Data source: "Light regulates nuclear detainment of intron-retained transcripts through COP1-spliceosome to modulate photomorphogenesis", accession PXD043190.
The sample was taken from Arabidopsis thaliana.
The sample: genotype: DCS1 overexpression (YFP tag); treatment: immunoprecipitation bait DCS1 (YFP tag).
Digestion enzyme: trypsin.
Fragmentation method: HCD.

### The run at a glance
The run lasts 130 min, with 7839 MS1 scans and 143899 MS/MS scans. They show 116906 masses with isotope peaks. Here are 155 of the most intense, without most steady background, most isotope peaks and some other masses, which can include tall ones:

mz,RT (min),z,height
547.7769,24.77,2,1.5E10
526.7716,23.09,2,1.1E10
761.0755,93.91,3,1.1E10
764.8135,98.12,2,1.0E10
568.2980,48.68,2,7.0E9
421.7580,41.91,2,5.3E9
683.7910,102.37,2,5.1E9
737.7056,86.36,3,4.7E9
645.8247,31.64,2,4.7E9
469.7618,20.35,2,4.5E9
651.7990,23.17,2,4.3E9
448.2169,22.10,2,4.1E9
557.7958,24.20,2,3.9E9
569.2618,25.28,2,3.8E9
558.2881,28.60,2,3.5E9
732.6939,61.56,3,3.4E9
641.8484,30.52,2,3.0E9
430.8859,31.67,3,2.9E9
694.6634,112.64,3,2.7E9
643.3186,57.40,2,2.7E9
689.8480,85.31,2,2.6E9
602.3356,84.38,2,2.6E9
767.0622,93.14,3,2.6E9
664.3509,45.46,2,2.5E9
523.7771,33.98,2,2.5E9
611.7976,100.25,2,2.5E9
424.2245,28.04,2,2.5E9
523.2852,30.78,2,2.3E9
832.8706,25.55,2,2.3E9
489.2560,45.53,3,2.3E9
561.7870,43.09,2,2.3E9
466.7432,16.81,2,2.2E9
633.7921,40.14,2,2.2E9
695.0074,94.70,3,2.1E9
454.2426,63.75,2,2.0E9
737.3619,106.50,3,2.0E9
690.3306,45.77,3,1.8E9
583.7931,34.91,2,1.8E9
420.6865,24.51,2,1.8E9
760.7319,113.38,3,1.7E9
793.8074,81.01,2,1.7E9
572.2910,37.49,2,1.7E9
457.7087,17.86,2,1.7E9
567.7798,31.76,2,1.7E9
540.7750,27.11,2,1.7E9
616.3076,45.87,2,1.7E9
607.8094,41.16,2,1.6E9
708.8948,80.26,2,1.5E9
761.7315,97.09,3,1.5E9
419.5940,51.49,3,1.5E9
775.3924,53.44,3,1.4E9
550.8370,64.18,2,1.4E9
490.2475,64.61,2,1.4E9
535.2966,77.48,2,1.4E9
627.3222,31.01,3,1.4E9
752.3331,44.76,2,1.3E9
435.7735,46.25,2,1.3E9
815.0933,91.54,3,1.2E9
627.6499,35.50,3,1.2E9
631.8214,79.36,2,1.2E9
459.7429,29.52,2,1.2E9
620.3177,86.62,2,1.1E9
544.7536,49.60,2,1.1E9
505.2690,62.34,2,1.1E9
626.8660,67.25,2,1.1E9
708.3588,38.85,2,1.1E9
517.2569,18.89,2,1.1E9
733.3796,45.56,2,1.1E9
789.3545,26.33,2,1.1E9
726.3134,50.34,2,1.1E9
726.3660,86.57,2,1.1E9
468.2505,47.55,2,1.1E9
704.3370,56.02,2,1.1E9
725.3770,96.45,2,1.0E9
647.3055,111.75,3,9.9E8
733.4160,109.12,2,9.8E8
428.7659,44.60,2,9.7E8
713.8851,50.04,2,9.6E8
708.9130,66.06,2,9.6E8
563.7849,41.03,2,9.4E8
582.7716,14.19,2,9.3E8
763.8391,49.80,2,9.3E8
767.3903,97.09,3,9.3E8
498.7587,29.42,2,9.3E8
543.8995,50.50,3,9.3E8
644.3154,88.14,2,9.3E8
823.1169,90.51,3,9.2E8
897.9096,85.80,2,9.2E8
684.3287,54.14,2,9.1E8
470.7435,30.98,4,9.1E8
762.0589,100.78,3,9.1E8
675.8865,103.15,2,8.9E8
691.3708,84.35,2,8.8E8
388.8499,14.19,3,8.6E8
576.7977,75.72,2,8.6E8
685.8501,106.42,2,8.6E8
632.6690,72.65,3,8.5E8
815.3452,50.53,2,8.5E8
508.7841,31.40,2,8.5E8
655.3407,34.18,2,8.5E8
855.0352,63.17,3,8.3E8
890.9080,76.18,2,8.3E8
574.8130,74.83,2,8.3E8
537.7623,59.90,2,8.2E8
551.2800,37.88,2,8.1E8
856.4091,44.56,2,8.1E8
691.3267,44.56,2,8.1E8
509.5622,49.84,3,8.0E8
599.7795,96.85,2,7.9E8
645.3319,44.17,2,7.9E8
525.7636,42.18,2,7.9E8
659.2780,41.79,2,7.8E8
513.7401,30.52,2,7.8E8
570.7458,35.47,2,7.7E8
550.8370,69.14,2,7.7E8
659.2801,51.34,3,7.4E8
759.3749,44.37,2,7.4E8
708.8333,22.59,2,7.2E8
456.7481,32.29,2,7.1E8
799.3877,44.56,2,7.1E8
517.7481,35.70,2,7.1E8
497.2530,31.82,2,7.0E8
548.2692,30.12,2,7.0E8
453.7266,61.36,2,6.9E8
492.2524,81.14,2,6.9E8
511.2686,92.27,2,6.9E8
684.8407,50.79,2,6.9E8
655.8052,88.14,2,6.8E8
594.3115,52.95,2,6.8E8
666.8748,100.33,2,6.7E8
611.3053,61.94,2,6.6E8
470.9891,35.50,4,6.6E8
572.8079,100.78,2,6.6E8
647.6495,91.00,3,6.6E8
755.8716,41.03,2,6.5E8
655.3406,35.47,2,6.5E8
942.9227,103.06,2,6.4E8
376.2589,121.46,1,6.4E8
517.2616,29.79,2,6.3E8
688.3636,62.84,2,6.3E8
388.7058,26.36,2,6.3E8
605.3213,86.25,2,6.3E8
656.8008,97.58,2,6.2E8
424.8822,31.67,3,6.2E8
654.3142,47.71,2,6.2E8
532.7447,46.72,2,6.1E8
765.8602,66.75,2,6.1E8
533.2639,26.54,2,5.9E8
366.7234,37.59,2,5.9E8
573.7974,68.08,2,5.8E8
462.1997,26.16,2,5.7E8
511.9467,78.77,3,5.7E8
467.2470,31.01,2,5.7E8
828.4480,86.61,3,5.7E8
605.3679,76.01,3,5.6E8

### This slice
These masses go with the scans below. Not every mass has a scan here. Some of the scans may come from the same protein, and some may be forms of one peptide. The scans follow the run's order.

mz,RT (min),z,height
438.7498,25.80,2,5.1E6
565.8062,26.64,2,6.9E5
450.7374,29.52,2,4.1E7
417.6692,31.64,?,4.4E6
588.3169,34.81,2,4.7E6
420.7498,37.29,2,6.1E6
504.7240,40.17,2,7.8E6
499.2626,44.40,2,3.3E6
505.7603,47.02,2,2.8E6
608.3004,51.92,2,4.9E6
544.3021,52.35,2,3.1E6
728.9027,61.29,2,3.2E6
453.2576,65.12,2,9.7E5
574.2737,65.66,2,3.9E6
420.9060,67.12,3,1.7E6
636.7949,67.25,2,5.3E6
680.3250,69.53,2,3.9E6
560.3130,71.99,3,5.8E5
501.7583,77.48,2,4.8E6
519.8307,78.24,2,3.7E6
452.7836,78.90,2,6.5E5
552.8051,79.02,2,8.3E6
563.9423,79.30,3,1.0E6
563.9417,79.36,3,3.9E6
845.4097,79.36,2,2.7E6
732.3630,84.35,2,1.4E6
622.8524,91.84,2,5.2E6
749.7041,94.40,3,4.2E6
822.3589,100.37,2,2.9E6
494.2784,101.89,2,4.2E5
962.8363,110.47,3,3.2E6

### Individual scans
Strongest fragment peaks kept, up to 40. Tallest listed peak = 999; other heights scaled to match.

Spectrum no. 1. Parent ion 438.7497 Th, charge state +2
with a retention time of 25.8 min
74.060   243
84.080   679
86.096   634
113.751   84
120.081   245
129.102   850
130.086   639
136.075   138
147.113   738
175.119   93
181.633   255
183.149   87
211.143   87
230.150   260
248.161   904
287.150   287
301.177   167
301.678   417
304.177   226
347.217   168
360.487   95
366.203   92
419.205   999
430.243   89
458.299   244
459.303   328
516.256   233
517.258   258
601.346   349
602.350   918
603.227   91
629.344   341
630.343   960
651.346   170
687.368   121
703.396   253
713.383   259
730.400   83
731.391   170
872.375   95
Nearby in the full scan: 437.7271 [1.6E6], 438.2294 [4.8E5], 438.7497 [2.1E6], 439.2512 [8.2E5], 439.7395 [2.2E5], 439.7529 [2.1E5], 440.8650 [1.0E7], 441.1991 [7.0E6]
ID: FRDPITK (prob. 95%)
From: hypothetical protein (At5g20140, A0A654G2X2)
Assignments: 74.060 -> imm. T, 84.080 -> imm. K-NH3, 86.096 -> imm. L/I, 120.081 -> imm. F, 129.102 -> y1-H2O, 130.086 -> y1-NH3, 147.113 -> y1, 183.149 -> PI-CO internal, 211.143 -> PI internal, 230.150 -> y2-H2O, 248.161 -> y2, 287.150 -> b2-NH3, 304.177 -> b2, 419.205 -> b3, 430.243 -> parent-NH3²⁺, 458.299 -> y4, 516.256 -> b4, 601.346 -> a5, 629.344 -> b5, 730.400 -> b6

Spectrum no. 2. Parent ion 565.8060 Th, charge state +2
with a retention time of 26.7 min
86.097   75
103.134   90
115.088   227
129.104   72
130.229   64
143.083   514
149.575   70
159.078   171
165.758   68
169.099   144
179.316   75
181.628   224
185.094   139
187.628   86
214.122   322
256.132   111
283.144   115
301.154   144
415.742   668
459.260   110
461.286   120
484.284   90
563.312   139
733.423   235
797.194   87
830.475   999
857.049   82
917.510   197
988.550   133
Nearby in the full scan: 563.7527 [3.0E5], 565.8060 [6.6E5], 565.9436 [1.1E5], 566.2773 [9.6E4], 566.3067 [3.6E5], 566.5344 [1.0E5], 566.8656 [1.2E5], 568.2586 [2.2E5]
ID: AAASPAVETSVK (prob. 90%)
From: Trigger factor-like protein TIG, Chloroplastic (TIG, Q8S9L5)
Assignments: 115.088 -> a2, 129.104 -> y1-H2O, 143.083 -> b2, 159.078 -> AS internal, 169.099 -> PA internal, 185.094 -> SP internal, 214.122 -> b3, 256.132 -> ASP internal, 283.144 -> b4-H2O, 301.154 -> b4, 415.742 -> y8²⁺, 459.260 -> y9²⁺, 563.312 -> y5, 733.423 -> y7, 830.475 -> y8, 917.510 -> y9, 988.550 -> y10

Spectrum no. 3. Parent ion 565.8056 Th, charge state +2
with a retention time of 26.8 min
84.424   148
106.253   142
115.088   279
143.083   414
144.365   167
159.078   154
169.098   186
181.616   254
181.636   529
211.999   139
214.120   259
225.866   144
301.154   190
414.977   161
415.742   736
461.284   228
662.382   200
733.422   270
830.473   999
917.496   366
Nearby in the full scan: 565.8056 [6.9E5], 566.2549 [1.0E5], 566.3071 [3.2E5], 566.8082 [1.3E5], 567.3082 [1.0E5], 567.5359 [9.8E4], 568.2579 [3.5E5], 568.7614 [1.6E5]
Same precursor as scan 2 and at about the same time. The peaks in common include scan 2's b2, b3, b4, y7, y8, y8²⁺ and y9.
ID: AAASPAVETSVK (prob. 90%)
From: Trigger factor-like protein TIG, Chloroplastic (TIG, Q8S9L5)
Assignments: 115.088 -> a2, 143.083 -> b2, 159.078 -> AS internal, 169.098 -> PA internal, 214.120 -> b3, 301.154 -> b4, 415.742 -> y8²⁺, 662.382 -> y6, 733.422 -> y7, 830.473 -> y8, 917.496 -> y9

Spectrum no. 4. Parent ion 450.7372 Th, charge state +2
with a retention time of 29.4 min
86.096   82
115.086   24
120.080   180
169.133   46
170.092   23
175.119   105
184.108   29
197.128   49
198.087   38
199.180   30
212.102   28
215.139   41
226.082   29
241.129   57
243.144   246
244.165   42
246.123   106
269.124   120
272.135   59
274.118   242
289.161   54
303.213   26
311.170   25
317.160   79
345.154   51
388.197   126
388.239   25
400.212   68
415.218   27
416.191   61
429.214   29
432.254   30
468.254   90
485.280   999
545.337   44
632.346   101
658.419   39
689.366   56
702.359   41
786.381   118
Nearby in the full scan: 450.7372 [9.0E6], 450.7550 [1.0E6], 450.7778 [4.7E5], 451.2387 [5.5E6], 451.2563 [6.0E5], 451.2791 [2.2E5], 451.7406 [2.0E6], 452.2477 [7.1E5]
ID: TPDLETPK (prob. 90%)
From: hypothetical protein (At5g20140, A0A654G2X2)
Assignments: 86.096 -> imm. L/I, 244.165 -> y2, 400.212 -> y7²⁺, 702.359 -> y6

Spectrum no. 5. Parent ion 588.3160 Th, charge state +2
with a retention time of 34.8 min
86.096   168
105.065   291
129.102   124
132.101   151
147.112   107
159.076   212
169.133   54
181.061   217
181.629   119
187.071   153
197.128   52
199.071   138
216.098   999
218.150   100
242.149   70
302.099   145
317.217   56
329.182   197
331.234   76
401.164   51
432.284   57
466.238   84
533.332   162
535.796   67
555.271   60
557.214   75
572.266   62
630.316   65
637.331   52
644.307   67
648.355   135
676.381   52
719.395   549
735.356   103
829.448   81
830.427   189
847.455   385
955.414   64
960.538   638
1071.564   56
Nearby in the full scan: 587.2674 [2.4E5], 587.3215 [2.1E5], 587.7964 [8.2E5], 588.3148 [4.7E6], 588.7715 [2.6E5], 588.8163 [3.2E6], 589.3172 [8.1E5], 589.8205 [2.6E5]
ID: SQLQADTTLAK (prob. 99%)
From: Root phototropism protein 2 (RPT2, Q682S0)
Assignments: 86.096 -> imm. L/I, 129.102 -> y1-H2O, 147.112 -> y1, 159.076 -> AD-CO internal, 187.071 -> AD internal, 199.071 -> b2-NH3, 216.098 -> b2, 218.150 -> y2, 242.149 -> QL internal, 329.182 -> b3, 331.234 -> y3, 432.284 -> y4, 533.332 -> y5, 535.796 -> y10-H2O²⁺, 648.355 -> y6, 719.395 -> y7, 829.448 -> y8-H2O, 830.427 -> y8-NH3, 847.455 -> y8, 960.538 -> y9, 1071.564 -> y10-NH3

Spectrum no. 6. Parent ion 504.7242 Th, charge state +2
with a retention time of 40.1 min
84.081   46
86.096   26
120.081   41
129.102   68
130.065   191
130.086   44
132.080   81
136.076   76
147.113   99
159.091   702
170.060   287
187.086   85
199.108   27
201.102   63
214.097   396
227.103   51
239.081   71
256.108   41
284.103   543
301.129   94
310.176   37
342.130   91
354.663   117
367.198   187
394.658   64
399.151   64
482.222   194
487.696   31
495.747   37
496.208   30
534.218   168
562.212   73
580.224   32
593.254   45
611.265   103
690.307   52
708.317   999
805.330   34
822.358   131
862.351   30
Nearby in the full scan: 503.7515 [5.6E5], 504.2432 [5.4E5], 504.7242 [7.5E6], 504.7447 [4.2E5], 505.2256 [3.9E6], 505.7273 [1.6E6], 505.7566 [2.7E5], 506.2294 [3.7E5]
ID: WNPEDGYK (prob. 99%)
From: Trigger factor-like protein TIG, Chloroplastic (TIG, Q8S9L5)
Assignments: 84.081 -> imm. K-NH3, 129.102 -> y1-H2O, 130.086 -> y1-NH3, 136.076 -> imm. Y, 147.113 -> y1, 159.091 -> imm. W, 199.108 -> PE-CO internal, 227.103 -> PE internal, 284.103 -> b2-NH3, 301.129 -> b2, 310.176 -> y2, 342.130 -> PED internal, 354.663 -> y6²⁺, 367.198 -> y3, 399.151 -> PEDG internal, 482.222 -> y4, 496.208 -> parent-NH3²⁺, 562.212 -> PEDGY internal, 593.254 -> y5-H2O, 611.265 -> y5, 690.307 -> y6-H2O, 708.317 -> y6, 805.330 -> y7-NH3, 822.358 -> y7

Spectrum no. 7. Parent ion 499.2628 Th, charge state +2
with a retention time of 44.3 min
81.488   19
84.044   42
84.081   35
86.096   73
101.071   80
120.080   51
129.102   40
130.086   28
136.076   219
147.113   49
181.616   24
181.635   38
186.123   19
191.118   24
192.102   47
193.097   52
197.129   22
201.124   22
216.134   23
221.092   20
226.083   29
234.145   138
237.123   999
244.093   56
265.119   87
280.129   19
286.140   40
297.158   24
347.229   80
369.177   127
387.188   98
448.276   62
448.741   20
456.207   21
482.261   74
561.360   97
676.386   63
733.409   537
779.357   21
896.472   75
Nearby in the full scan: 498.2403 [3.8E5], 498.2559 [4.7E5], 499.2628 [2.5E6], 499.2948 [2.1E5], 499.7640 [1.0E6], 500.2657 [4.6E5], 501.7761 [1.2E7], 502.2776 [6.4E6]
ID: TYGDLTISK (prob. 99%)
From: Root phototropism protein 2 (RPT2, Q682S0)
Assignments: 84.081 -> imm. K-NH3, 86.096 -> imm. L/I, 129.102 -> y1-H2O, 130.086 -> y1-NH3, 136.076 -> imm. Y, 147.113 -> y1, 193.097 -> YG-CO internal, 201.124 -> IS internal, 216.134 -> y2-H2O, 221.092 -> YG internal, 234.145 -> y2, 237.123 -> a2, 265.119 -> b2, 286.140 -> GDL internal, 347.229 -> y3, 387.188 -> GDLT internal, 448.276 -> y4, 448.741 -> y8²⁺, 561.360 -> y5, 676.386 -> y6, 733.409 -> y7, 896.472 -> y8

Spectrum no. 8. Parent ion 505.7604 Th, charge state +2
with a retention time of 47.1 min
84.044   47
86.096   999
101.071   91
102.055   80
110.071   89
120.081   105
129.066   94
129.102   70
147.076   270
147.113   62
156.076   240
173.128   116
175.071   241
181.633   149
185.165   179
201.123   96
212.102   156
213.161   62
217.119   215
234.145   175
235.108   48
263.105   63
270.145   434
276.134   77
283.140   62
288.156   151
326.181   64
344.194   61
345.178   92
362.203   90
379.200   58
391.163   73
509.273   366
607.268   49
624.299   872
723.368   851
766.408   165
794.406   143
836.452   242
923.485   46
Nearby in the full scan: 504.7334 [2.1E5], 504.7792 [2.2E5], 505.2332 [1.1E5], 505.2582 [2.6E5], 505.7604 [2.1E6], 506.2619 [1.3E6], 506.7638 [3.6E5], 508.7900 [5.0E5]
ID: SSLVDFQSK (prob. 99%)
From: Plasma membrane fusion protein (At5g42765, F4K329)
Assignments: 84.044 -> imm. Q-NH3, 86.096 -> imm. L/I, 101.071 -> imm. Q, 120.081 -> imm. F, 129.102 -> y1-H2O, 147.076 -> a2, 147.113 -> y1, 173.128 -> SL-CO internal, 175.071 -> b2, 185.165 -> LV-CO internal, 201.123 -> SL internal, 213.161 -> LV internal, 217.119 -> y2-NH3, 234.145 -> y2, 235.108 -> DF-CO internal, 263.105 -> DF internal, 270.145 -> b3-H2O, 276.134 -> FQ internal, 288.156 -> b3, 344.194 -> y3-H2O, 345.178 -> y3-NH3, 362.203 -> y3, 391.163 -> DFQ internal, 509.273 -> y4, 607.268 -> y5-NH3, 624.299 -> y5, 723.368 -> y6, 836.452 -> y7, 923.485 -> y8

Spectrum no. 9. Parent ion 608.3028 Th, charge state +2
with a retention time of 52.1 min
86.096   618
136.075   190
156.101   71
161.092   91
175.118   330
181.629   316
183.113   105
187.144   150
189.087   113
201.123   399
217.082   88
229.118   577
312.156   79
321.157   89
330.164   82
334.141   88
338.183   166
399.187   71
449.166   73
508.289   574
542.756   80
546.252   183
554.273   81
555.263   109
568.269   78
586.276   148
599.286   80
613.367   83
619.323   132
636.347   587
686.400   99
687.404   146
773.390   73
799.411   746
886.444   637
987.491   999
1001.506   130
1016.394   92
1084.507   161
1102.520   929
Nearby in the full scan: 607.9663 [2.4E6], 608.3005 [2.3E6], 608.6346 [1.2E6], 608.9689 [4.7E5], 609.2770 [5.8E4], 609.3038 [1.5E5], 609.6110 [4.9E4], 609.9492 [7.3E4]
ID: IDTSYQGIYR (prob. 99%)
From: GrpE protein homolog (C24_LOCUS3506, A0A5S9WM58)
Assignments: 86.096 -> imm. L/I, 136.075 -> imm. Y, 161.092 -> TS-CO internal, 175.118 -> y1, 189.087 -> TS internal, 201.123 -> a2, 217.082 -> DT internal, 229.118 -> b2, 312.156 -> b3-H2O, 321.157 -> y2-NH3, 330.164 -> b3, 338.183 -> y2, 399.187 -> b4-H2O, 508.289 -> y4, 542.756 -> y9-H2O²⁺, 619.323 -> y5-NH3, 636.347 -> y5, 799.411 -> y6, 886.444 -> y7, 987.491 -> y8, 1084.507 -> y9-H2O, 1102.520 -> y9

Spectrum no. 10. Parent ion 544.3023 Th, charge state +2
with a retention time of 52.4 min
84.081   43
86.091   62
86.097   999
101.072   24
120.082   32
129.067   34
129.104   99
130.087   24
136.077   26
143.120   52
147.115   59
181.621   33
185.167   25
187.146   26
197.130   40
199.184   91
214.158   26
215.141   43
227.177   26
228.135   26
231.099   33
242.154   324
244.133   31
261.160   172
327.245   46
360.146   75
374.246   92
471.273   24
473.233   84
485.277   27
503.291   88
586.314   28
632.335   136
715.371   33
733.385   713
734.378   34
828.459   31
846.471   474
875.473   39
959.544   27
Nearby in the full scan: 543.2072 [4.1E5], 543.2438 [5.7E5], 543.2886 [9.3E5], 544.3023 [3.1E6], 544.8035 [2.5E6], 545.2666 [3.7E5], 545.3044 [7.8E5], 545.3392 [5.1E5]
ID: AGIITEELNK (prob. 99%)
From: GrpE protein homolog (C24_LOCUS3506, A0A5S9WM58)
Assignments: 84.081 -> imm. K-NH3, 86.097 -> imm. L/I, 101.072 -> a2, 129.067 -> b2, 129.104 -> y1-H2O, 130.087 -> y1-NH3, 147.115 -> y1, 187.146 -> IT-CO internal, 197.130 -> IT-H2O internal, 199.184 -> II-CO internal, 214.158 -> a3, 215.141 -> IT internal, 227.177 -> II internal, 231.099 -> TE internal, 242.154 -> b3, 244.133 -> y2-NH3, 261.160 -> y2, 360.146 -> TEE internal, 374.246 -> y3, 471.273 -> y8-H2O²⁺, 473.233 -> ITEE internal, 485.277 -> y4-H2O, 503.291 -> y4, 632.335 -> y5, 715.371 -> y6-H2O, 733.385 -> y6, 828.459 -> y7-H2O, 846.471 -> y7

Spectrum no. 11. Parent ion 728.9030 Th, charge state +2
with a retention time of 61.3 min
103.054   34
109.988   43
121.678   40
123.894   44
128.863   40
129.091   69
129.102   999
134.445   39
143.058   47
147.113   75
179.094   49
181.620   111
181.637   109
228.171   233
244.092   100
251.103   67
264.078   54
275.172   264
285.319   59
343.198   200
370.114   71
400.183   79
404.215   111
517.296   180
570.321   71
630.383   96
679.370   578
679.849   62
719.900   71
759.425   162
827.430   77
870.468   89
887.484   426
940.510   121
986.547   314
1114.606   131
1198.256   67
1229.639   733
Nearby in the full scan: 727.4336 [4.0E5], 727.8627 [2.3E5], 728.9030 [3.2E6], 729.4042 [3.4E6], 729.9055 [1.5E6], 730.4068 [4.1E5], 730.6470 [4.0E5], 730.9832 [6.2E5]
ID: VKDQVQEILEGAK (prob. 99%)
From: Trigger factor-like protein TIG, Chloroplastic (TIG, Q8S9L5)
Assignments: 129.102 -> y1-H2O, 147.113 -> y1, 228.171 -> b2, 244.092 -> DQ internal, 275.172 -> y3, 343.198 -> b3, 404.215 -> y4, 517.296 -> y5, 570.321 -> b5, 630.383 -> y6, 679.370 -> y12²⁺, 719.900 -> parent-H2O²⁺, 759.425 -> y7, 827.430 -> b7, 887.484 -> y8, 940.510 -> b8, 986.547 -> y9, 1114.606 -> y10, 1229.639 -> y11

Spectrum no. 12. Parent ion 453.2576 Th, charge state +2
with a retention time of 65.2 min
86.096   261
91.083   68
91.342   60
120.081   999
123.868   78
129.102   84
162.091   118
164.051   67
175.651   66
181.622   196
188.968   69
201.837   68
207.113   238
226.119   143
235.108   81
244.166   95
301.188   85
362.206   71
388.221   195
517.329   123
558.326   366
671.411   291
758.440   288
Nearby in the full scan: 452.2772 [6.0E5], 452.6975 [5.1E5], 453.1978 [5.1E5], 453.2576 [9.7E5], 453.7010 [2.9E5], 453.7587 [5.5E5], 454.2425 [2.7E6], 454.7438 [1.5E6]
ID: FSLGISGPK (prob. 99%)
From: Plasma membrane fusion protein (At5g42765, F4K329)
Assignments: 86.096 -> imm. L/I, 120.081 -> imm. F, 129.102 -> y1-H2O, 207.113 -> a2, 235.108 -> b2, 244.166 -> y2, 301.188 -> y3, 388.221 -> y4, 558.326 -> y6, 671.411 -> y7, 758.440 -> y8

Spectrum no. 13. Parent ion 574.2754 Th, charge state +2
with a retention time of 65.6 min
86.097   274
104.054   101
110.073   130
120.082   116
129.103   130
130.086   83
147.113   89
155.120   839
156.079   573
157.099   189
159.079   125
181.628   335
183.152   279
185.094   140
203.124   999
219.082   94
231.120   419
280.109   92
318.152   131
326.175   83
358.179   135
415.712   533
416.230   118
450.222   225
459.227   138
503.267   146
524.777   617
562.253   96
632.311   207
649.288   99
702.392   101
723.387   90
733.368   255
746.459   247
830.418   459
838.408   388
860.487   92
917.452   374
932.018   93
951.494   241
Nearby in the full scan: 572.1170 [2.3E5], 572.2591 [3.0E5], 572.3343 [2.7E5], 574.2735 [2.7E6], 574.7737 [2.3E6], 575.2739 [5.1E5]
ID: VMSPTESFIH (prob. 99%)
From: ATP-citrate synthase alpha chain protein 1 (ACLA-1, Q9SGY2)
Assignments: 86.097 -> imm. L/I, 104.054 -> imm. M, 110.073 -> imm. H, 120.082 -> imm. F, 156.079 -> y1, 157.099 -> SP-CO internal, 185.094 -> SP internal, 203.124 -> a2, 219.082 -> MS internal, 231.120 -> b2, 318.152 -> b3, 358.179 -> y6-H2O²⁺, 415.712 -> y7²⁺, 416.230 -> y3, 450.222 -> y8-H2O²⁺, 459.227 -> y8²⁺, 503.267 -> y4, 632.311 -> y5, 733.368 -> y6, 830.418 -> y7, 917.452 -> y8

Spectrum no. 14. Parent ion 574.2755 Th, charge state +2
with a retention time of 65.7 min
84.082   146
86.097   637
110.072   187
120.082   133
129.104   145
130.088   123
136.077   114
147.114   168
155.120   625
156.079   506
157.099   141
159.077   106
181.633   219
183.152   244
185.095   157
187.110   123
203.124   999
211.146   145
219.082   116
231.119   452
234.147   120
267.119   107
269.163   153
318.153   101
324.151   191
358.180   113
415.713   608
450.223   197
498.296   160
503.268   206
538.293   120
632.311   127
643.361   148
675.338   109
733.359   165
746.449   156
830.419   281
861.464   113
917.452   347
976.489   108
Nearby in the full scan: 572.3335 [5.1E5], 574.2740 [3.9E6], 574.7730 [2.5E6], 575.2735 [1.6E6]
The same precursor as scan 13 and at about the same time. Shared peaks include scan 13's b3, y1, y4, y5, y6, y7, y7²⁺ and y8.
ID: VMSPTESFIH (prob. 99%)
From: ATP-citrate synthase alpha chain protein 1 (ACLA-1, Q9SGY2)
Assignments: 86.097 -> imm. L/I, 110.072 -> imm. H, 120.082 -> imm. F, 156.079 -> y1, 157.099 -> SP-CO internal, 185.095 -> SP internal, 203.124 -> a2, 219.082 -> MS internal, 231.119 -> b2, 269.163 -> y2, 318.153 -> b3, 358.180 -> y6-H2O²⁺, 415.713 -> y7²⁺, 450.223 -> y8-H2O²⁺, 503.268 -> y4, 632.311 -> y5, 733.359 -> y6, 830.419 -> y7, 917.452 -> y8

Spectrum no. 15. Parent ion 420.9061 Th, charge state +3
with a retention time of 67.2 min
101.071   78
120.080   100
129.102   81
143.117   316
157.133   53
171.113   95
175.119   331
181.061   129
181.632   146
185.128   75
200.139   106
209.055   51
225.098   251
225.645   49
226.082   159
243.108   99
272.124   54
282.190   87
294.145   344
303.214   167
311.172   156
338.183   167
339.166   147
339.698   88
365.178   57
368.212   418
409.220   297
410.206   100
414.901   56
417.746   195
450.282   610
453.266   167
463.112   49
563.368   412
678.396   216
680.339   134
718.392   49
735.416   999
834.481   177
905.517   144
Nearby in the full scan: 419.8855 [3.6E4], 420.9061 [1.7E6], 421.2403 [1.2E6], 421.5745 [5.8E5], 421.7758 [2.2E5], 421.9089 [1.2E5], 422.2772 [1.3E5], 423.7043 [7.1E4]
ID: QNIAVGDIFKR (prob. 99%)
From: Trigger factor-like protein TIG, Chloroplastic (TIG, Q8S9L5)
Assignments: 101.071 -> a1, 120.080 -> imm. F, 143.117 -> AV-CO internal, 157.133 -> IA-CO internal, 171.113 -> AV internal, 175.119 -> y1, 185.128 -> IA internal, 225.098 -> b2-H2O, 225.645 -> y3²⁺, 226.082 -> b2-NH3, 243.108 -> b2, 272.124 -> VGD internal, 282.190 -> y4²⁺, 303.214 -> y2, 338.183 -> b3-H2O, 339.166 -> b3-NH3, 339.698 -> y5²⁺, 368.212 -> y6²⁺, 409.220 -> b4-H2O, 410.206 -> b4-NH3, 414.901 -> parent-H2O³⁺, 417.746 -> y7²⁺, 450.282 -> y3, 453.266 -> y8²⁺, 563.368 -> y4, 678.396 -> y5, 680.339 -> b7-H2O, 718.392 -> y6-NH3, 735.416 -> y6, 834.481 -> y7, 905.517 -> y8

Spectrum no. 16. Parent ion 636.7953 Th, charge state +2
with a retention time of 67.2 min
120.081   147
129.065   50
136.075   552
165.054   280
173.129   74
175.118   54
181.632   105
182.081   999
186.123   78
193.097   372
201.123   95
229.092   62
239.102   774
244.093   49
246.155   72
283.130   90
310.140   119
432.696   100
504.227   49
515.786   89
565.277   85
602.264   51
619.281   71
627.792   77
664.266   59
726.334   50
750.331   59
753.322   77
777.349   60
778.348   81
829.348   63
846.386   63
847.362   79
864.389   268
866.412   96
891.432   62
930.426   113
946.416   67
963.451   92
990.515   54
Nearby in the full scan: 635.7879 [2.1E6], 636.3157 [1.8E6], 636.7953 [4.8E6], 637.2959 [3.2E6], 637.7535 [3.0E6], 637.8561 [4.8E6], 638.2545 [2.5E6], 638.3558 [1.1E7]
ID: LSGSSGFNNVAGY (prob. 99%)
From: hypothetical protein (At5g20140, A0A654G2X2)
Assignments: 120.081 -> imm. F, 129.065 -> AG internal, 136.075 -> imm. Y, 173.129 -> a2, 182.081 -> y1, 201.123 -> b2, 229.092 -> NN internal, 239.102 -> y2, 310.140 -> y3, 627.792 -> parent-H2O²⁺, 847.362 -> b9-NH3, 864.389 -> b9, 946.416 -> b10-NH3, 963.451 -> b10

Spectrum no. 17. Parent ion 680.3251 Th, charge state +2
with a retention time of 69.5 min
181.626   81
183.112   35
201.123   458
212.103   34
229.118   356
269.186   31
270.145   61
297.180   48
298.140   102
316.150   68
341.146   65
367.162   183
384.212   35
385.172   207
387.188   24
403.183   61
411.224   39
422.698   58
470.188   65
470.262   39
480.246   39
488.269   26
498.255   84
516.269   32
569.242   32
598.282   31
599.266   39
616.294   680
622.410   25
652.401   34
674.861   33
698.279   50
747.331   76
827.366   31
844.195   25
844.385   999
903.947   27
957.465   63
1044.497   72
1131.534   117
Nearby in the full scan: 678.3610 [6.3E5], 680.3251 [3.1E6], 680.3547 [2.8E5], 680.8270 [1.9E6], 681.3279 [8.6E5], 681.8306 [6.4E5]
ID: DLSSLPMPNEEK (prob. 99%)
From: hypothetical protein (At5g20140, A0A654G2X2)
Assignments: 201.123 -> a2, 212.103 -> PN internal, 229.118 -> b2, 298.140 -> b3-H2O, 316.150 -> b3, 341.146 -> PNE internal, 385.172 -> b4-H2O, 387.188 -> y3-H2O, 403.183 -> b4, 422.698 -> y7²⁺, 470.188 -> PNEE internal, 488.269 -> a5, 498.255 -> b5-H2O, 516.269 -> b5, 569.242 -> PMPNE internal, 598.282 -> y5-H2O, 599.266 -> y5-NH3, 616.294 -> y5, 698.279 -> PMPNEE internal, 747.331 -> y6, 827.366 -> y7-NH3, 844.385 -> y7, 957.465 -> y8, 1044.497 -> y9, 1131.534 -> y10

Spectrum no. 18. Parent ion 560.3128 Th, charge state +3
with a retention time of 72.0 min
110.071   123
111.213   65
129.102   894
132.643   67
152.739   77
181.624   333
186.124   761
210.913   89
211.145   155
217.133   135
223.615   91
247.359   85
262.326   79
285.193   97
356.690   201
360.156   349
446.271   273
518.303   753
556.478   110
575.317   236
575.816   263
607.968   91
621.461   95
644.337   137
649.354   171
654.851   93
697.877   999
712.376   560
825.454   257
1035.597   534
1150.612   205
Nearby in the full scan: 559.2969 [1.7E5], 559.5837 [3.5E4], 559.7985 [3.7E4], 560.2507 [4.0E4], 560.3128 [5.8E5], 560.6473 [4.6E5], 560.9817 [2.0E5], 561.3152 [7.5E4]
ID: VGKPFDPLLHEAISR (prob. 99%)
From: GrpE protein homolog (C24_LOCUS3506, A0A5S9WM58)
Assignments: 110.071 -> imm. H, 129.102 -> a2, 186.124 -> GK internal, 211.145 -> PL internal, 285.193 -> b3, 356.690 -> y6²⁺, 360.156 -> PFD internal, 446.271 -> y4, 518.303 -> y9²⁺, 575.317 -> y5, 575.816 -> y10²⁺, 644.337 -> b6, 649.354 -> y11²⁺, 697.877 -> y12²⁺, 712.376 -> y6, 825.454 -> y7, 1035.597 -> y9, 1150.612 -> y10

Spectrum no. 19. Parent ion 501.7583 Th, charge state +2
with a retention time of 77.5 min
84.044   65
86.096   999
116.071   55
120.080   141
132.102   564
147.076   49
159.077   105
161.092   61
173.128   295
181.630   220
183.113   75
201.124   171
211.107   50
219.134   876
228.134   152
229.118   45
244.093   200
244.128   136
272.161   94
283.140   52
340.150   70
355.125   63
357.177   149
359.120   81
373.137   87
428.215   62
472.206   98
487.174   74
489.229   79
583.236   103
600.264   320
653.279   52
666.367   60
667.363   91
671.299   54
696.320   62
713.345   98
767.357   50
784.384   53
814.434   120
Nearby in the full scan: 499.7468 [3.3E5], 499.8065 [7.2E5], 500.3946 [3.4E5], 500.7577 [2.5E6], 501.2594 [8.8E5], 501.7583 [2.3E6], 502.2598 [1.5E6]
ID: LNEDQLASL (prob. 99%)
From: Trigger factor-like protein TIG, Chloroplastic (TIG, Q8S9L5)
Assignments: 84.044 -> imm. E-H2O, 86.096 -> imm. L/I, 132.102 -> y1, 159.077 -> AS internal, 201.124 -> y2-H2O, 211.107 -> b2-NH3, 219.134 -> y2, 228.134 -> b2, 244.093 -> NE internal, 272.161 -> y3-H2O, 340.150 -> b3-NH3, 355.125 -> EDQ-H2O internal, 357.177 -> b3, 359.120 -> NED internal, 373.137 -> EDQ internal, 428.215 -> DQLA internal, 472.206 -> b4, 583.236 -> b5-NH3, 600.264 -> b5, 696.320 -> b6-NH3, 713.345 -> b6, 767.357 -> b7-NH3, 784.384 -> b7

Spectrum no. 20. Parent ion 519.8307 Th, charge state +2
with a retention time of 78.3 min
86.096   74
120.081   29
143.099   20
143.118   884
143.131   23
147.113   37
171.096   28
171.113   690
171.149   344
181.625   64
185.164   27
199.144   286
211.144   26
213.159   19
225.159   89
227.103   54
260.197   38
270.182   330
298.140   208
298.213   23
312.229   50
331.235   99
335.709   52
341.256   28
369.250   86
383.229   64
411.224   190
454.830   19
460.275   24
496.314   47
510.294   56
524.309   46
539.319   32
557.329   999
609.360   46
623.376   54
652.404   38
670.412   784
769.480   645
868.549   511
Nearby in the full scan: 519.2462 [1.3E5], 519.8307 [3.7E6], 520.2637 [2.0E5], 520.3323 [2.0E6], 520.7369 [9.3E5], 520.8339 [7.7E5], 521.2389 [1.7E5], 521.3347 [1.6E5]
ID: AVVVLPEALK (prob. 99%)
From: Root phototropism protein 2 (RPT2, Q682S0)
Assignments: 86.096 -> imm. L/I, 143.118 -> a2, 147.113 -> y1, 171.113 -> b2, 171.149 -> VV-CO internal, 185.164 -> VL-CO internal, 199.144 -> VV internal, 211.144 -> LP internal, 213.159 -> VL internal, 227.103 -> PE internal, 260.197 -> y2, 270.182 -> b3, 298.140 -> PEA internal, 298.213 -> VVV internal, 312.229 -> VVL internal, 331.235 -> y3, 335.709 -> y6²⁺, 341.256 -> a4, 369.250 -> b4, 411.224 -> LPEA internal, 460.275 -> y4, 539.319 -> y5-H2O, 557.329 -> y5, 652.404 -> y6-H2O, 670.412 -> y6, 769.480 -> y7, 868.549 -> y8

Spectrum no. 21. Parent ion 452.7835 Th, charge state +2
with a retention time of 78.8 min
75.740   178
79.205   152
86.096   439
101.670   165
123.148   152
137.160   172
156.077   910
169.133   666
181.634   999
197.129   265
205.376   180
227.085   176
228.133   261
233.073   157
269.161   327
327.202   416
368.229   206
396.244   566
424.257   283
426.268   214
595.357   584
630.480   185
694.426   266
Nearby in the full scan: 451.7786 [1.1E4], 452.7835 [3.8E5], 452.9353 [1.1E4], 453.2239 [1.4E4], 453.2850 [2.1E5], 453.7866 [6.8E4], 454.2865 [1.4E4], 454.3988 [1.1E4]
ID: LPVNIVLH (prob. 99%)
From: Root phototropism protein 2 (RPT2, Q682S0)
Assignments: 86.096 -> imm. L/I, 156.077 -> y1, 169.133 -> PV-CO internal, 197.129 -> PV internal, 228.133 -> NI internal, 269.161 -> y2, 327.202 -> VNI internal, 368.229 -> y3, 396.244 -> y7²⁺, 424.257 -> b4, 595.357 -> y5, 694.426 -> y6

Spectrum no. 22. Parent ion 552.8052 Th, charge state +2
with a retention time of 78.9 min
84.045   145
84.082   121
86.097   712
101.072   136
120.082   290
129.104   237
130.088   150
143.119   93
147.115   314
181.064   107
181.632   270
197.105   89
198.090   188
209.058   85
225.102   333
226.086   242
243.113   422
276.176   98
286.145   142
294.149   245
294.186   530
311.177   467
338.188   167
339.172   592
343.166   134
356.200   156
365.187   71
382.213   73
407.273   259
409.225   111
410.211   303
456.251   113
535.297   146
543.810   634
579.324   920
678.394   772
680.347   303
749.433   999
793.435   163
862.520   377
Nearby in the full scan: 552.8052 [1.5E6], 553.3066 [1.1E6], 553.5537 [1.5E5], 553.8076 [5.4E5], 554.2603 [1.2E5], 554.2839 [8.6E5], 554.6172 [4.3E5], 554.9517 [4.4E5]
Relative to scan 15, the neutral mass is about 156.10 Da lighter. Shared peaks include that scan's b2. Moved by the same mass: scan 15's y2 to 147.115 (y1 here), y3 to 294.186 (y2 here), y4 to 407.273 (y3 here), y6 to 579.324 (y5 here), y7 to 678.394 (y6 here).
ID: QNIAVGDIFK (prob. 99%)
From: Trigger factor-like protein TIG, Chloroplastic (TIG, Q8S9L5)
Assignments: 84.045 -> imm. Q-NH3, 84.082 -> imm. K-NH3, 86.097 -> imm. L/I, 101.072 -> a1, 120.082 -> imm. F, 129.104 -> y1-H2O, 130.088 -> y1-NH3, 147.115 -> y1, 225.102 -> b2-H2O, 226.086 -> b2-NH3, 243.113 -> b2, 276.176 -> y2-H2O, 286.145 -> GDI internal, 294.186 -> y2, 338.188 -> b3-H2O, 339.172 -> b3-NH3, 343.166 -> AVGD internal, 356.200 -> b3, 407.273 -> y3, 409.225 -> b4-H2O, 410.211 -> b4-NH3, 543.810 -> parent-H2O²⁺, 579.324 -> y5, 678.394 -> y6, 680.347 -> b7-H2O, 749.433 -> y7, 793.435 -> b8-H2O, 862.520 -> y8

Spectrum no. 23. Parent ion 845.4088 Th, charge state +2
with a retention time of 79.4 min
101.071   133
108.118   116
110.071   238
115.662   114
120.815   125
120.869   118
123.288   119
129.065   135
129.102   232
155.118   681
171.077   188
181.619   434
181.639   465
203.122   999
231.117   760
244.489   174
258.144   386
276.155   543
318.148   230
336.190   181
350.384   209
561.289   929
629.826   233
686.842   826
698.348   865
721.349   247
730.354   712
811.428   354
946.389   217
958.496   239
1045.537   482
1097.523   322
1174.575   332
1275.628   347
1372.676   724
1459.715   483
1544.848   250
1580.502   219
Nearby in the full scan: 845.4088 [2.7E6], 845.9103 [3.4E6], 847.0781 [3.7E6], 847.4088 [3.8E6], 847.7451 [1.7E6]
Compared with scan 14, this peptide measures about 542.27 Da heavier. Recurring here: scan 14's b2 and b3. Moved by the same mass: that scan's y1 to 698.348 (y6 here), y2 to 811.428 (y7 here), y4 to 1045.537 (y9 here), y5 to 1174.575 (y10 here), y6 to 1275.628 (y11 here).
ID: VMSPTESFIHGLDEK (prob. 99%)
From: ATP-citrate synthase alpha chain protein 1 (ACLA-1, Q9SGY2)
Assignments: 110.071 -> imm. H, 129.102 -> y1-H2O, 203.122 -> a2, 231.117 -> b2, 258.144 -> y2-H2O, 276.155 -> y2, 318.148 -> b3, 561.289 -> y5, 686.842 -> y12²⁺, 698.348 -> y6, 721.349 -> y13-H2O²⁺, 730.354 -> y13²⁺, 811.428 -> y7, 958.496 -> y8, 1045.537 -> y9, 1174.575 -> y10, 1275.628 -> y11, 1372.676 -> y12, 1459.715 -> y13

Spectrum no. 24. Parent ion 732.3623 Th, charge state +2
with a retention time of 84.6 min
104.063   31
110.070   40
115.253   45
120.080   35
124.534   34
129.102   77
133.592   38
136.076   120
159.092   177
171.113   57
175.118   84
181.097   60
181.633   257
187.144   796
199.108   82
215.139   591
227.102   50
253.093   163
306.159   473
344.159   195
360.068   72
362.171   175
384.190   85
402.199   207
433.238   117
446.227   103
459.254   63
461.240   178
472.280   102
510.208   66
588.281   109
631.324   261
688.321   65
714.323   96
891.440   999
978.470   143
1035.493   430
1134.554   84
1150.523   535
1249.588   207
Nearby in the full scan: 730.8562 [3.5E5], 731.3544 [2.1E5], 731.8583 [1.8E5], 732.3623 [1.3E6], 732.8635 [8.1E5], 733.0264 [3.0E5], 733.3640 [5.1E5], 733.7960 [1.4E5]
ID: TLVDGSPYPLDMR (prob. 99%)
From: ATP-citrate synthase alpha chain protein 1 (ACLA-1, Q9SGY2)
Assignments: 136.076 -> imm. Y, 175.118 -> y1, 187.144 -> a2, 215.139 -> b2, 306.159 -> y2, 446.227 -> y7²⁺, 631.324 -> y5, 891.440 -> y7, 978.470 -> y8, 1035.493 -> y9, 1150.523 -> y10, 1249.588 -> y11

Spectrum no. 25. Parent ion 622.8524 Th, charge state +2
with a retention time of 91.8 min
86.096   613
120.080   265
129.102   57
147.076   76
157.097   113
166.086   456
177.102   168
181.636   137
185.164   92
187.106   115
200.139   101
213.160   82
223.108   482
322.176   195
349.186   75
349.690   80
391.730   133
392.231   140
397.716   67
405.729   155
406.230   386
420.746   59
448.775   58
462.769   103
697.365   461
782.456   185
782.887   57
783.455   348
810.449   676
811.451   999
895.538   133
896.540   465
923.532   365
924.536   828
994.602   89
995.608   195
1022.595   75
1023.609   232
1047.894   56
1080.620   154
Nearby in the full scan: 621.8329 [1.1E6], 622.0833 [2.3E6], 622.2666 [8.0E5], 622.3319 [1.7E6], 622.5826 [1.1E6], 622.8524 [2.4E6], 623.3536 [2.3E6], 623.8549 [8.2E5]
ID: TRVPENIIVGF (prob. 99%)
From: Trigger factor-like protein TIG, Chloroplastic (TIG, Q8S9L5)
Assignments: 86.096 -> imm. L/I, 120.080 -> imm. F, 129.102 -> VG-CO internal, 157.097 -> VG internal, 166.086 -> y1, 185.164 -> IV-CO internal, 213.160 -> IV internal, 223.108 -> y2, 322.176 -> y3, 349.186 -> b6²⁺, 405.729 -> b7²⁺, 697.365 -> b6, 782.456 -> a7, 810.449 -> b7, 895.538 -> a8, 923.532 -> b8, 994.602 -> a9, 1022.595 -> b9

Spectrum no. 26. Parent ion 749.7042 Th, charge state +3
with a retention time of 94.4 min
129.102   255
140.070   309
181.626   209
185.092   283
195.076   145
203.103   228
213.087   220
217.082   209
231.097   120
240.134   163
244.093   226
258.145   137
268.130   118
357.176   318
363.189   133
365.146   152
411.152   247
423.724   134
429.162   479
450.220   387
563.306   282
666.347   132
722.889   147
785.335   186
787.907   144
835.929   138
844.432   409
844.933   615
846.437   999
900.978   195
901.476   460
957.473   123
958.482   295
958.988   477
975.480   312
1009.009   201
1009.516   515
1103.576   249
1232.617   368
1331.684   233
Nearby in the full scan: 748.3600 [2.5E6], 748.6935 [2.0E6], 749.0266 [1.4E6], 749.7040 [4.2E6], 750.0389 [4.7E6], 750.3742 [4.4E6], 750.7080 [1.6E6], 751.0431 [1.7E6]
ID: ETTDLNELVEKEPWLSSEK (prob. 99%)
From: ATP-citrate synthase alpha chain protein 1 (ACLA-1, Q9SGY2)
Assignments: 129.102 -> y1-H2O, 203.103 -> a2, 213.087 -> b2-H2O, 217.082 -> TD internal, 231.097 -> b2, 244.093 -> NE internal, 258.145 -> y2-H2O, 357.176 -> LNE internal, 363.189 -> y3, 423.724 -> y7²⁺, 429.162 -> b4-H2O, 450.220 -> y4, 563.306 -> y5, 666.347 -> y11²⁺, 722.889 -> y12²⁺, 785.335 -> b7-H2O, 844.432 -> y14²⁺, 844.933 -> y14²⁺ 13C, 846.437 -> y7, 900.978 -> y15²⁺, 957.473 -> y8-H2O, 958.482 -> y16²⁺, 958.988 -> y16²⁺ 13C, 975.480 -> y8, 1009.009 -> y17²⁺, 1103.576 -> y9, 1232.617 -> y10, 1331.684 -> y11

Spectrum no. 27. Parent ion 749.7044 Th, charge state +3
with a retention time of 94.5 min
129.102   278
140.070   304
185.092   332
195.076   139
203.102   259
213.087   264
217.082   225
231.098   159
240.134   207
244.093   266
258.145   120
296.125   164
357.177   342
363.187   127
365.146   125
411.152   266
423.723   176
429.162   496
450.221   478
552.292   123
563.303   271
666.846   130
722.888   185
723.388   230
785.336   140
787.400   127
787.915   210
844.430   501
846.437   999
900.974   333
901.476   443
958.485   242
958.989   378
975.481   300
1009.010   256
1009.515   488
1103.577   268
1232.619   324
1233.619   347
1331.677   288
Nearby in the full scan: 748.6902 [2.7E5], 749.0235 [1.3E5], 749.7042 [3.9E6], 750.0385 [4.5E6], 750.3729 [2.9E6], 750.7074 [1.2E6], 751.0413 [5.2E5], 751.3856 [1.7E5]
Same precursor as scan 26 and at about the same time. The peaks in common include scan 26's y9, y10, y11, y12²⁺, y14²⁺, y15²⁺, y16²⁺ and y17²⁺.
ID: ETTDLNELVEKEPWLSSEK (prob. 99%)
From: ATP-citrate synthase alpha chain protein 1 (ACLA-1, Q9SGY2)
Assignments: 129.102 -> y1-H2O, 203.102 -> a2, 213.087 -> b2-H2O, 217.082 -> TD internal, 231.098 -> b2, 244.093 -> NE internal, 258.145 -> y2-H2O, 357.177 -> LNE internal, 363.187 -> y3, 423.723 -> y7²⁺, 429.162 -> b4-H2O, 450.221 -> y4, 552.292 -> y9²⁺, 563.303 -> y5, 722.888 -> y12²⁺, 723.388 -> y12²⁺ 13C, 785.336 -> b7-H2O, 844.430 -> y14²⁺, 846.437 -> y7, 900.974 -> y15²⁺, 901.476 -> y15²⁺ 13C, 958.485 -> y16²⁺, 958.989 -> y16²⁺ 13C, 975.481 -> y8, 1009.010 -> y17²⁺, 1009.515 -> y17²⁺ 13C, 1103.577 -> y9, 1232.619 -> y10, 1233.619 -> y10 13C, 1331.677 -> y11

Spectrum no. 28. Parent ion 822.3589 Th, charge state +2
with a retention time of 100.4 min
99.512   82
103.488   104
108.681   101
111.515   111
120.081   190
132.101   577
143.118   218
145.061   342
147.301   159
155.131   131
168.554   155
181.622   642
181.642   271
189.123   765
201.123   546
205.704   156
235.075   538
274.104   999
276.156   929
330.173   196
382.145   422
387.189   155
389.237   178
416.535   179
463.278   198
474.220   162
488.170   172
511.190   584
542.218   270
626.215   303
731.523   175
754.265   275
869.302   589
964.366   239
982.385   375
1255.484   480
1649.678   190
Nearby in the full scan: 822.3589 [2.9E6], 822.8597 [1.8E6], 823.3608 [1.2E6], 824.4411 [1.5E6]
ID: M[+15.9949]SFEDQDLTGDISGL (prob. 99%)
From: Membrane steroid-binding protein 2 (MSBP2, Q9M2Z4)
Assignments: 120.081 -> imm. F, 132.101 -> y1, 145.061 -> SG internal, 189.123 -> y2, 201.123 -> IS internal, 235.075 -> b2, 274.104 -> TGD internal, 276.156 -> y3, 382.145 -> b3, 387.189 -> DLTG internal, 389.237 -> y4, 511.190 -> b4, 626.215 -> b5, 754.265 -> b6, 869.302 -> b7, 964.366 -> b8-H2O, 982.385 -> b8, 1255.484 -> b11

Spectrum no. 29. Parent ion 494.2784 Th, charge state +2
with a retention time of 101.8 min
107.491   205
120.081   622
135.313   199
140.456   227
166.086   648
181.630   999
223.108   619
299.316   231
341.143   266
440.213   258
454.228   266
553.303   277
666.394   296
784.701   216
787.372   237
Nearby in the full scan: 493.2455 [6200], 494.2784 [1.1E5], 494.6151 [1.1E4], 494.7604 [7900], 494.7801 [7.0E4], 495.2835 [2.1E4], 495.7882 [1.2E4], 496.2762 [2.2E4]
Against scan 25, this peptide measures about 257.15 Da lighter. Shared peaks include scan 25's y1 and y2. Shifted by that mass: scan 25's b6 to 440.213 (b4 here), b7 to 553.303 (b5 here), b8 to 666.394 (b6 here).
ID: VPENIIVGF (prob. 99%)
From: Trigger factor-like protein TIG, Chloroplastic (TIG, Q8S9L5)
Assignments: 120.081 -> imm. F, 166.086 -> y1, 223.108 -> y2, 341.143 -> PEN internal, 440.213 -> b4, 454.228 -> PENI internal, 553.303 -> b5, 666.394 -> b6

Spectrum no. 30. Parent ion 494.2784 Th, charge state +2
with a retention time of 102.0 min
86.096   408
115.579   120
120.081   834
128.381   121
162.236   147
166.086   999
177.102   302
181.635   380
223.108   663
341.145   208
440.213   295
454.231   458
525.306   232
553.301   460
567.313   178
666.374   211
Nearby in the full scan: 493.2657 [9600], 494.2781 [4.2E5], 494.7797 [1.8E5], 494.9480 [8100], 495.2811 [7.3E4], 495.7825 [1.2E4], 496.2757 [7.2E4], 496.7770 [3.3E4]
The same precursor as scan 29 and at about the same time. Shared peaks include scan 29's b4, b5, y1 and y2.
ID: VPENIIVGF (prob. 99%)
From: Trigger factor-like protein TIG, Chloroplastic (TIG, Q8S9L5)
Assignments: 86.096 -> imm. L/I, 120.081 -> imm. F, 166.086 -> y1, 223.108 -> y2, 341.145 -> PEN internal, 440.213 -> b4, 454.231 -> PENI internal, 525.306 -> a5, 553.301 -> b5, 567.313 -> PENII internal, 666.374 -> b6

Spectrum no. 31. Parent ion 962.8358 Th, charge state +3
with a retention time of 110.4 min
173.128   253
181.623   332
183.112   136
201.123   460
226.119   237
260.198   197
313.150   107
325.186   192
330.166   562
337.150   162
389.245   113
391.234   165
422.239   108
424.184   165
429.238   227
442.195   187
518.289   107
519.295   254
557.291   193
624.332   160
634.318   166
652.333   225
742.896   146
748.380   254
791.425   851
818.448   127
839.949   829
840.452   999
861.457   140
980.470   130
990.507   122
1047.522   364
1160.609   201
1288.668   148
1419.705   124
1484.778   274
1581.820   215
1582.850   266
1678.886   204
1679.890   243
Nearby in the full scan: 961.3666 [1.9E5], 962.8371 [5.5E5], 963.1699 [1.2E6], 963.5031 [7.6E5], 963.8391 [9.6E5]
ID: SLEVQPQSEPLPPPVQLGEITEEELK (prob. 99%)
From: Membrane steroid-binding protein 2 (MSBP2, Q9M2Z4)
Assignments: 173.128 -> a2, 183.112 -> b2-H2O, 201.123 -> b2, 226.119 -> QP internal, 260.198 -> y2, 313.150 -> PQS internal, 325.186 -> VQP internal, 330.166 -> b3, 389.245 -> y3, 391.234 -> PPPV internal, 422.239 -> PPVQ internal, 429.238 -> b4, 442.195 -> PQSE internal, 518.289 -> y4, 519.295 -> PPPVQ internal, 557.291 -> b5, 624.332 -> PVQLGE internal, 652.333 -> PQSEPL internal, 742.896 -> y13²⁺, 748.380 -> y6, 791.425 -> y14²⁺, 839.949 -> y15²⁺, 840.452 -> y15²⁺ 13C, 861.457 -> y7, 980.470 -> b9-H2O, 990.507 -> y8, 1047.522 -> y9, 1160.609 -> y10, 1288.668 -> y11, 1484.778 -> y13, 1581.820 -> y14, 1678.886 -> y15, 1679.890 -> y15 13C

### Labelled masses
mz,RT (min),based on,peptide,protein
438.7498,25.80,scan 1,FRDPITK,hypothetical protein (A0A654G2X2)
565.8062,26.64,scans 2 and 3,AAASPAVETSVK,TIG
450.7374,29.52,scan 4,TPDLETPK,hypothetical protein (A0A654G2X2)
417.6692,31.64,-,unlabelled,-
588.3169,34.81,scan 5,SQLQADTTLAK,RPT2
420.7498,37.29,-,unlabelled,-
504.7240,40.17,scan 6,WNPEDGYK,TIG
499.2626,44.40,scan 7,TYGDLTISK,RPT2
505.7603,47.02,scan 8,SSLVDFQSK,Plasma membrane fusion protein (F4K329)
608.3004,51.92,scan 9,IDTSYQGIYR,GrpE protein homolog (A0A5S9WM58)
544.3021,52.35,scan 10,AGIITEELNK,GrpE protein homolog (A0A5S9WM58)
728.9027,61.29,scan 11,VKDQVQEILEGAK,TIG
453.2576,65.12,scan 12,FSLGISGPK,Plasma membrane fusion protein (F4K329)
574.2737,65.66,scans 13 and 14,VMSPTESFIH,ACLA-1
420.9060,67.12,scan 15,QNIAVGDIFKR,TIG
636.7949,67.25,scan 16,LSGSSGFNNVAGY,hypothetical protein (A0A654G2X2)
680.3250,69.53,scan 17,DLSSLPMPNEEK,hypothetical protein (A0A654G2X2)
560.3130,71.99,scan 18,VGKPFDPLLHEAISR,GrpE protein homolog (A0A5S9WM58)
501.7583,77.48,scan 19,LNEDQLASL,TIG
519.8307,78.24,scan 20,AVVVLPEALK,RPT2
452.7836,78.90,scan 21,LPVNIVLH,RPT2
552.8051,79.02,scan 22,QNIAVGDIFK,TIG
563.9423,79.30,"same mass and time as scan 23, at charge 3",VMSPTESFIHGLDEK,ACLA-1
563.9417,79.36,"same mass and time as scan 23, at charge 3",VMSPTESFIHGLDEK,ACLA-1
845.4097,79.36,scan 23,VMSPTESFIHGLDEK,ACLA-1
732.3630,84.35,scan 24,TLVDGSPYPLDMR,ACLA-1
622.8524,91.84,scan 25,TRVPENIIVGF,TIG
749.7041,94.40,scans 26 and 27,ETTDLNELVEKEPWLSSEK,ACLA-1
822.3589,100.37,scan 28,M[+15.9949]SFEDQDLTGDISGL,MSBP2
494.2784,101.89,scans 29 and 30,VPENIIVGF,TIG
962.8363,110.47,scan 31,SLEVQPQSEPLPPPVQLGEITEEELK,MSBP2

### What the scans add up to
- Scans 1, 4, 16 and 17: 4 peptides of hypothetical protein (At5g20140, A0A654G2X2). These scans cover residues 92-98, 202-209, 237-249 and 290-301 of its 378 residues.
- Scans 2, 3, 6, 11, 15, 19, 22, 25, 29 and 30: 8 peptides of Trigger factor-like protein TIG, Chloroplastic (TIG, Q8S9L5). These scans cover residues 77-88, 143-153, 221-228, 445-453, 476-486 and 519-531 of its 547 residues.
- Scans 5, 7, 20 and 21: 4 peptides of Root phototropism protein 2 (RPT2, Q682S0). These scans cover residues 382-390, 454-461, 481-490 and 493-503 of its 593 residues.
- Scans 8 and 12: 2 peptides of Plasma membrane fusion protein (At5g42765, F4K329). These scans cover residues 65-73 and 136-144 of its 229 residues.
- Scans 9, 10 and 18: 3 peptides of GrpE protein homolog (C24_LOCUS3506, A0A5S9WM58). These scans cover residues 186-195, 212-226 and 234-243 of its 279 residues.
- Scans 13, 14, 23, 24, 26 and 27: 4 peptides of ATP-citrate synthase alpha chain protein 1 (ACLA-1, Q9SGY2). These scans cover residues 36-54, 203-215 and 242-256 of its 423 residues.
- Scans 28 and 31: 2 peptides of Membrane steroid-binding protein 2 (MSBP2, Q9M2Z4). These scans cover residues 52-77 and 127-141 of its 233 residues.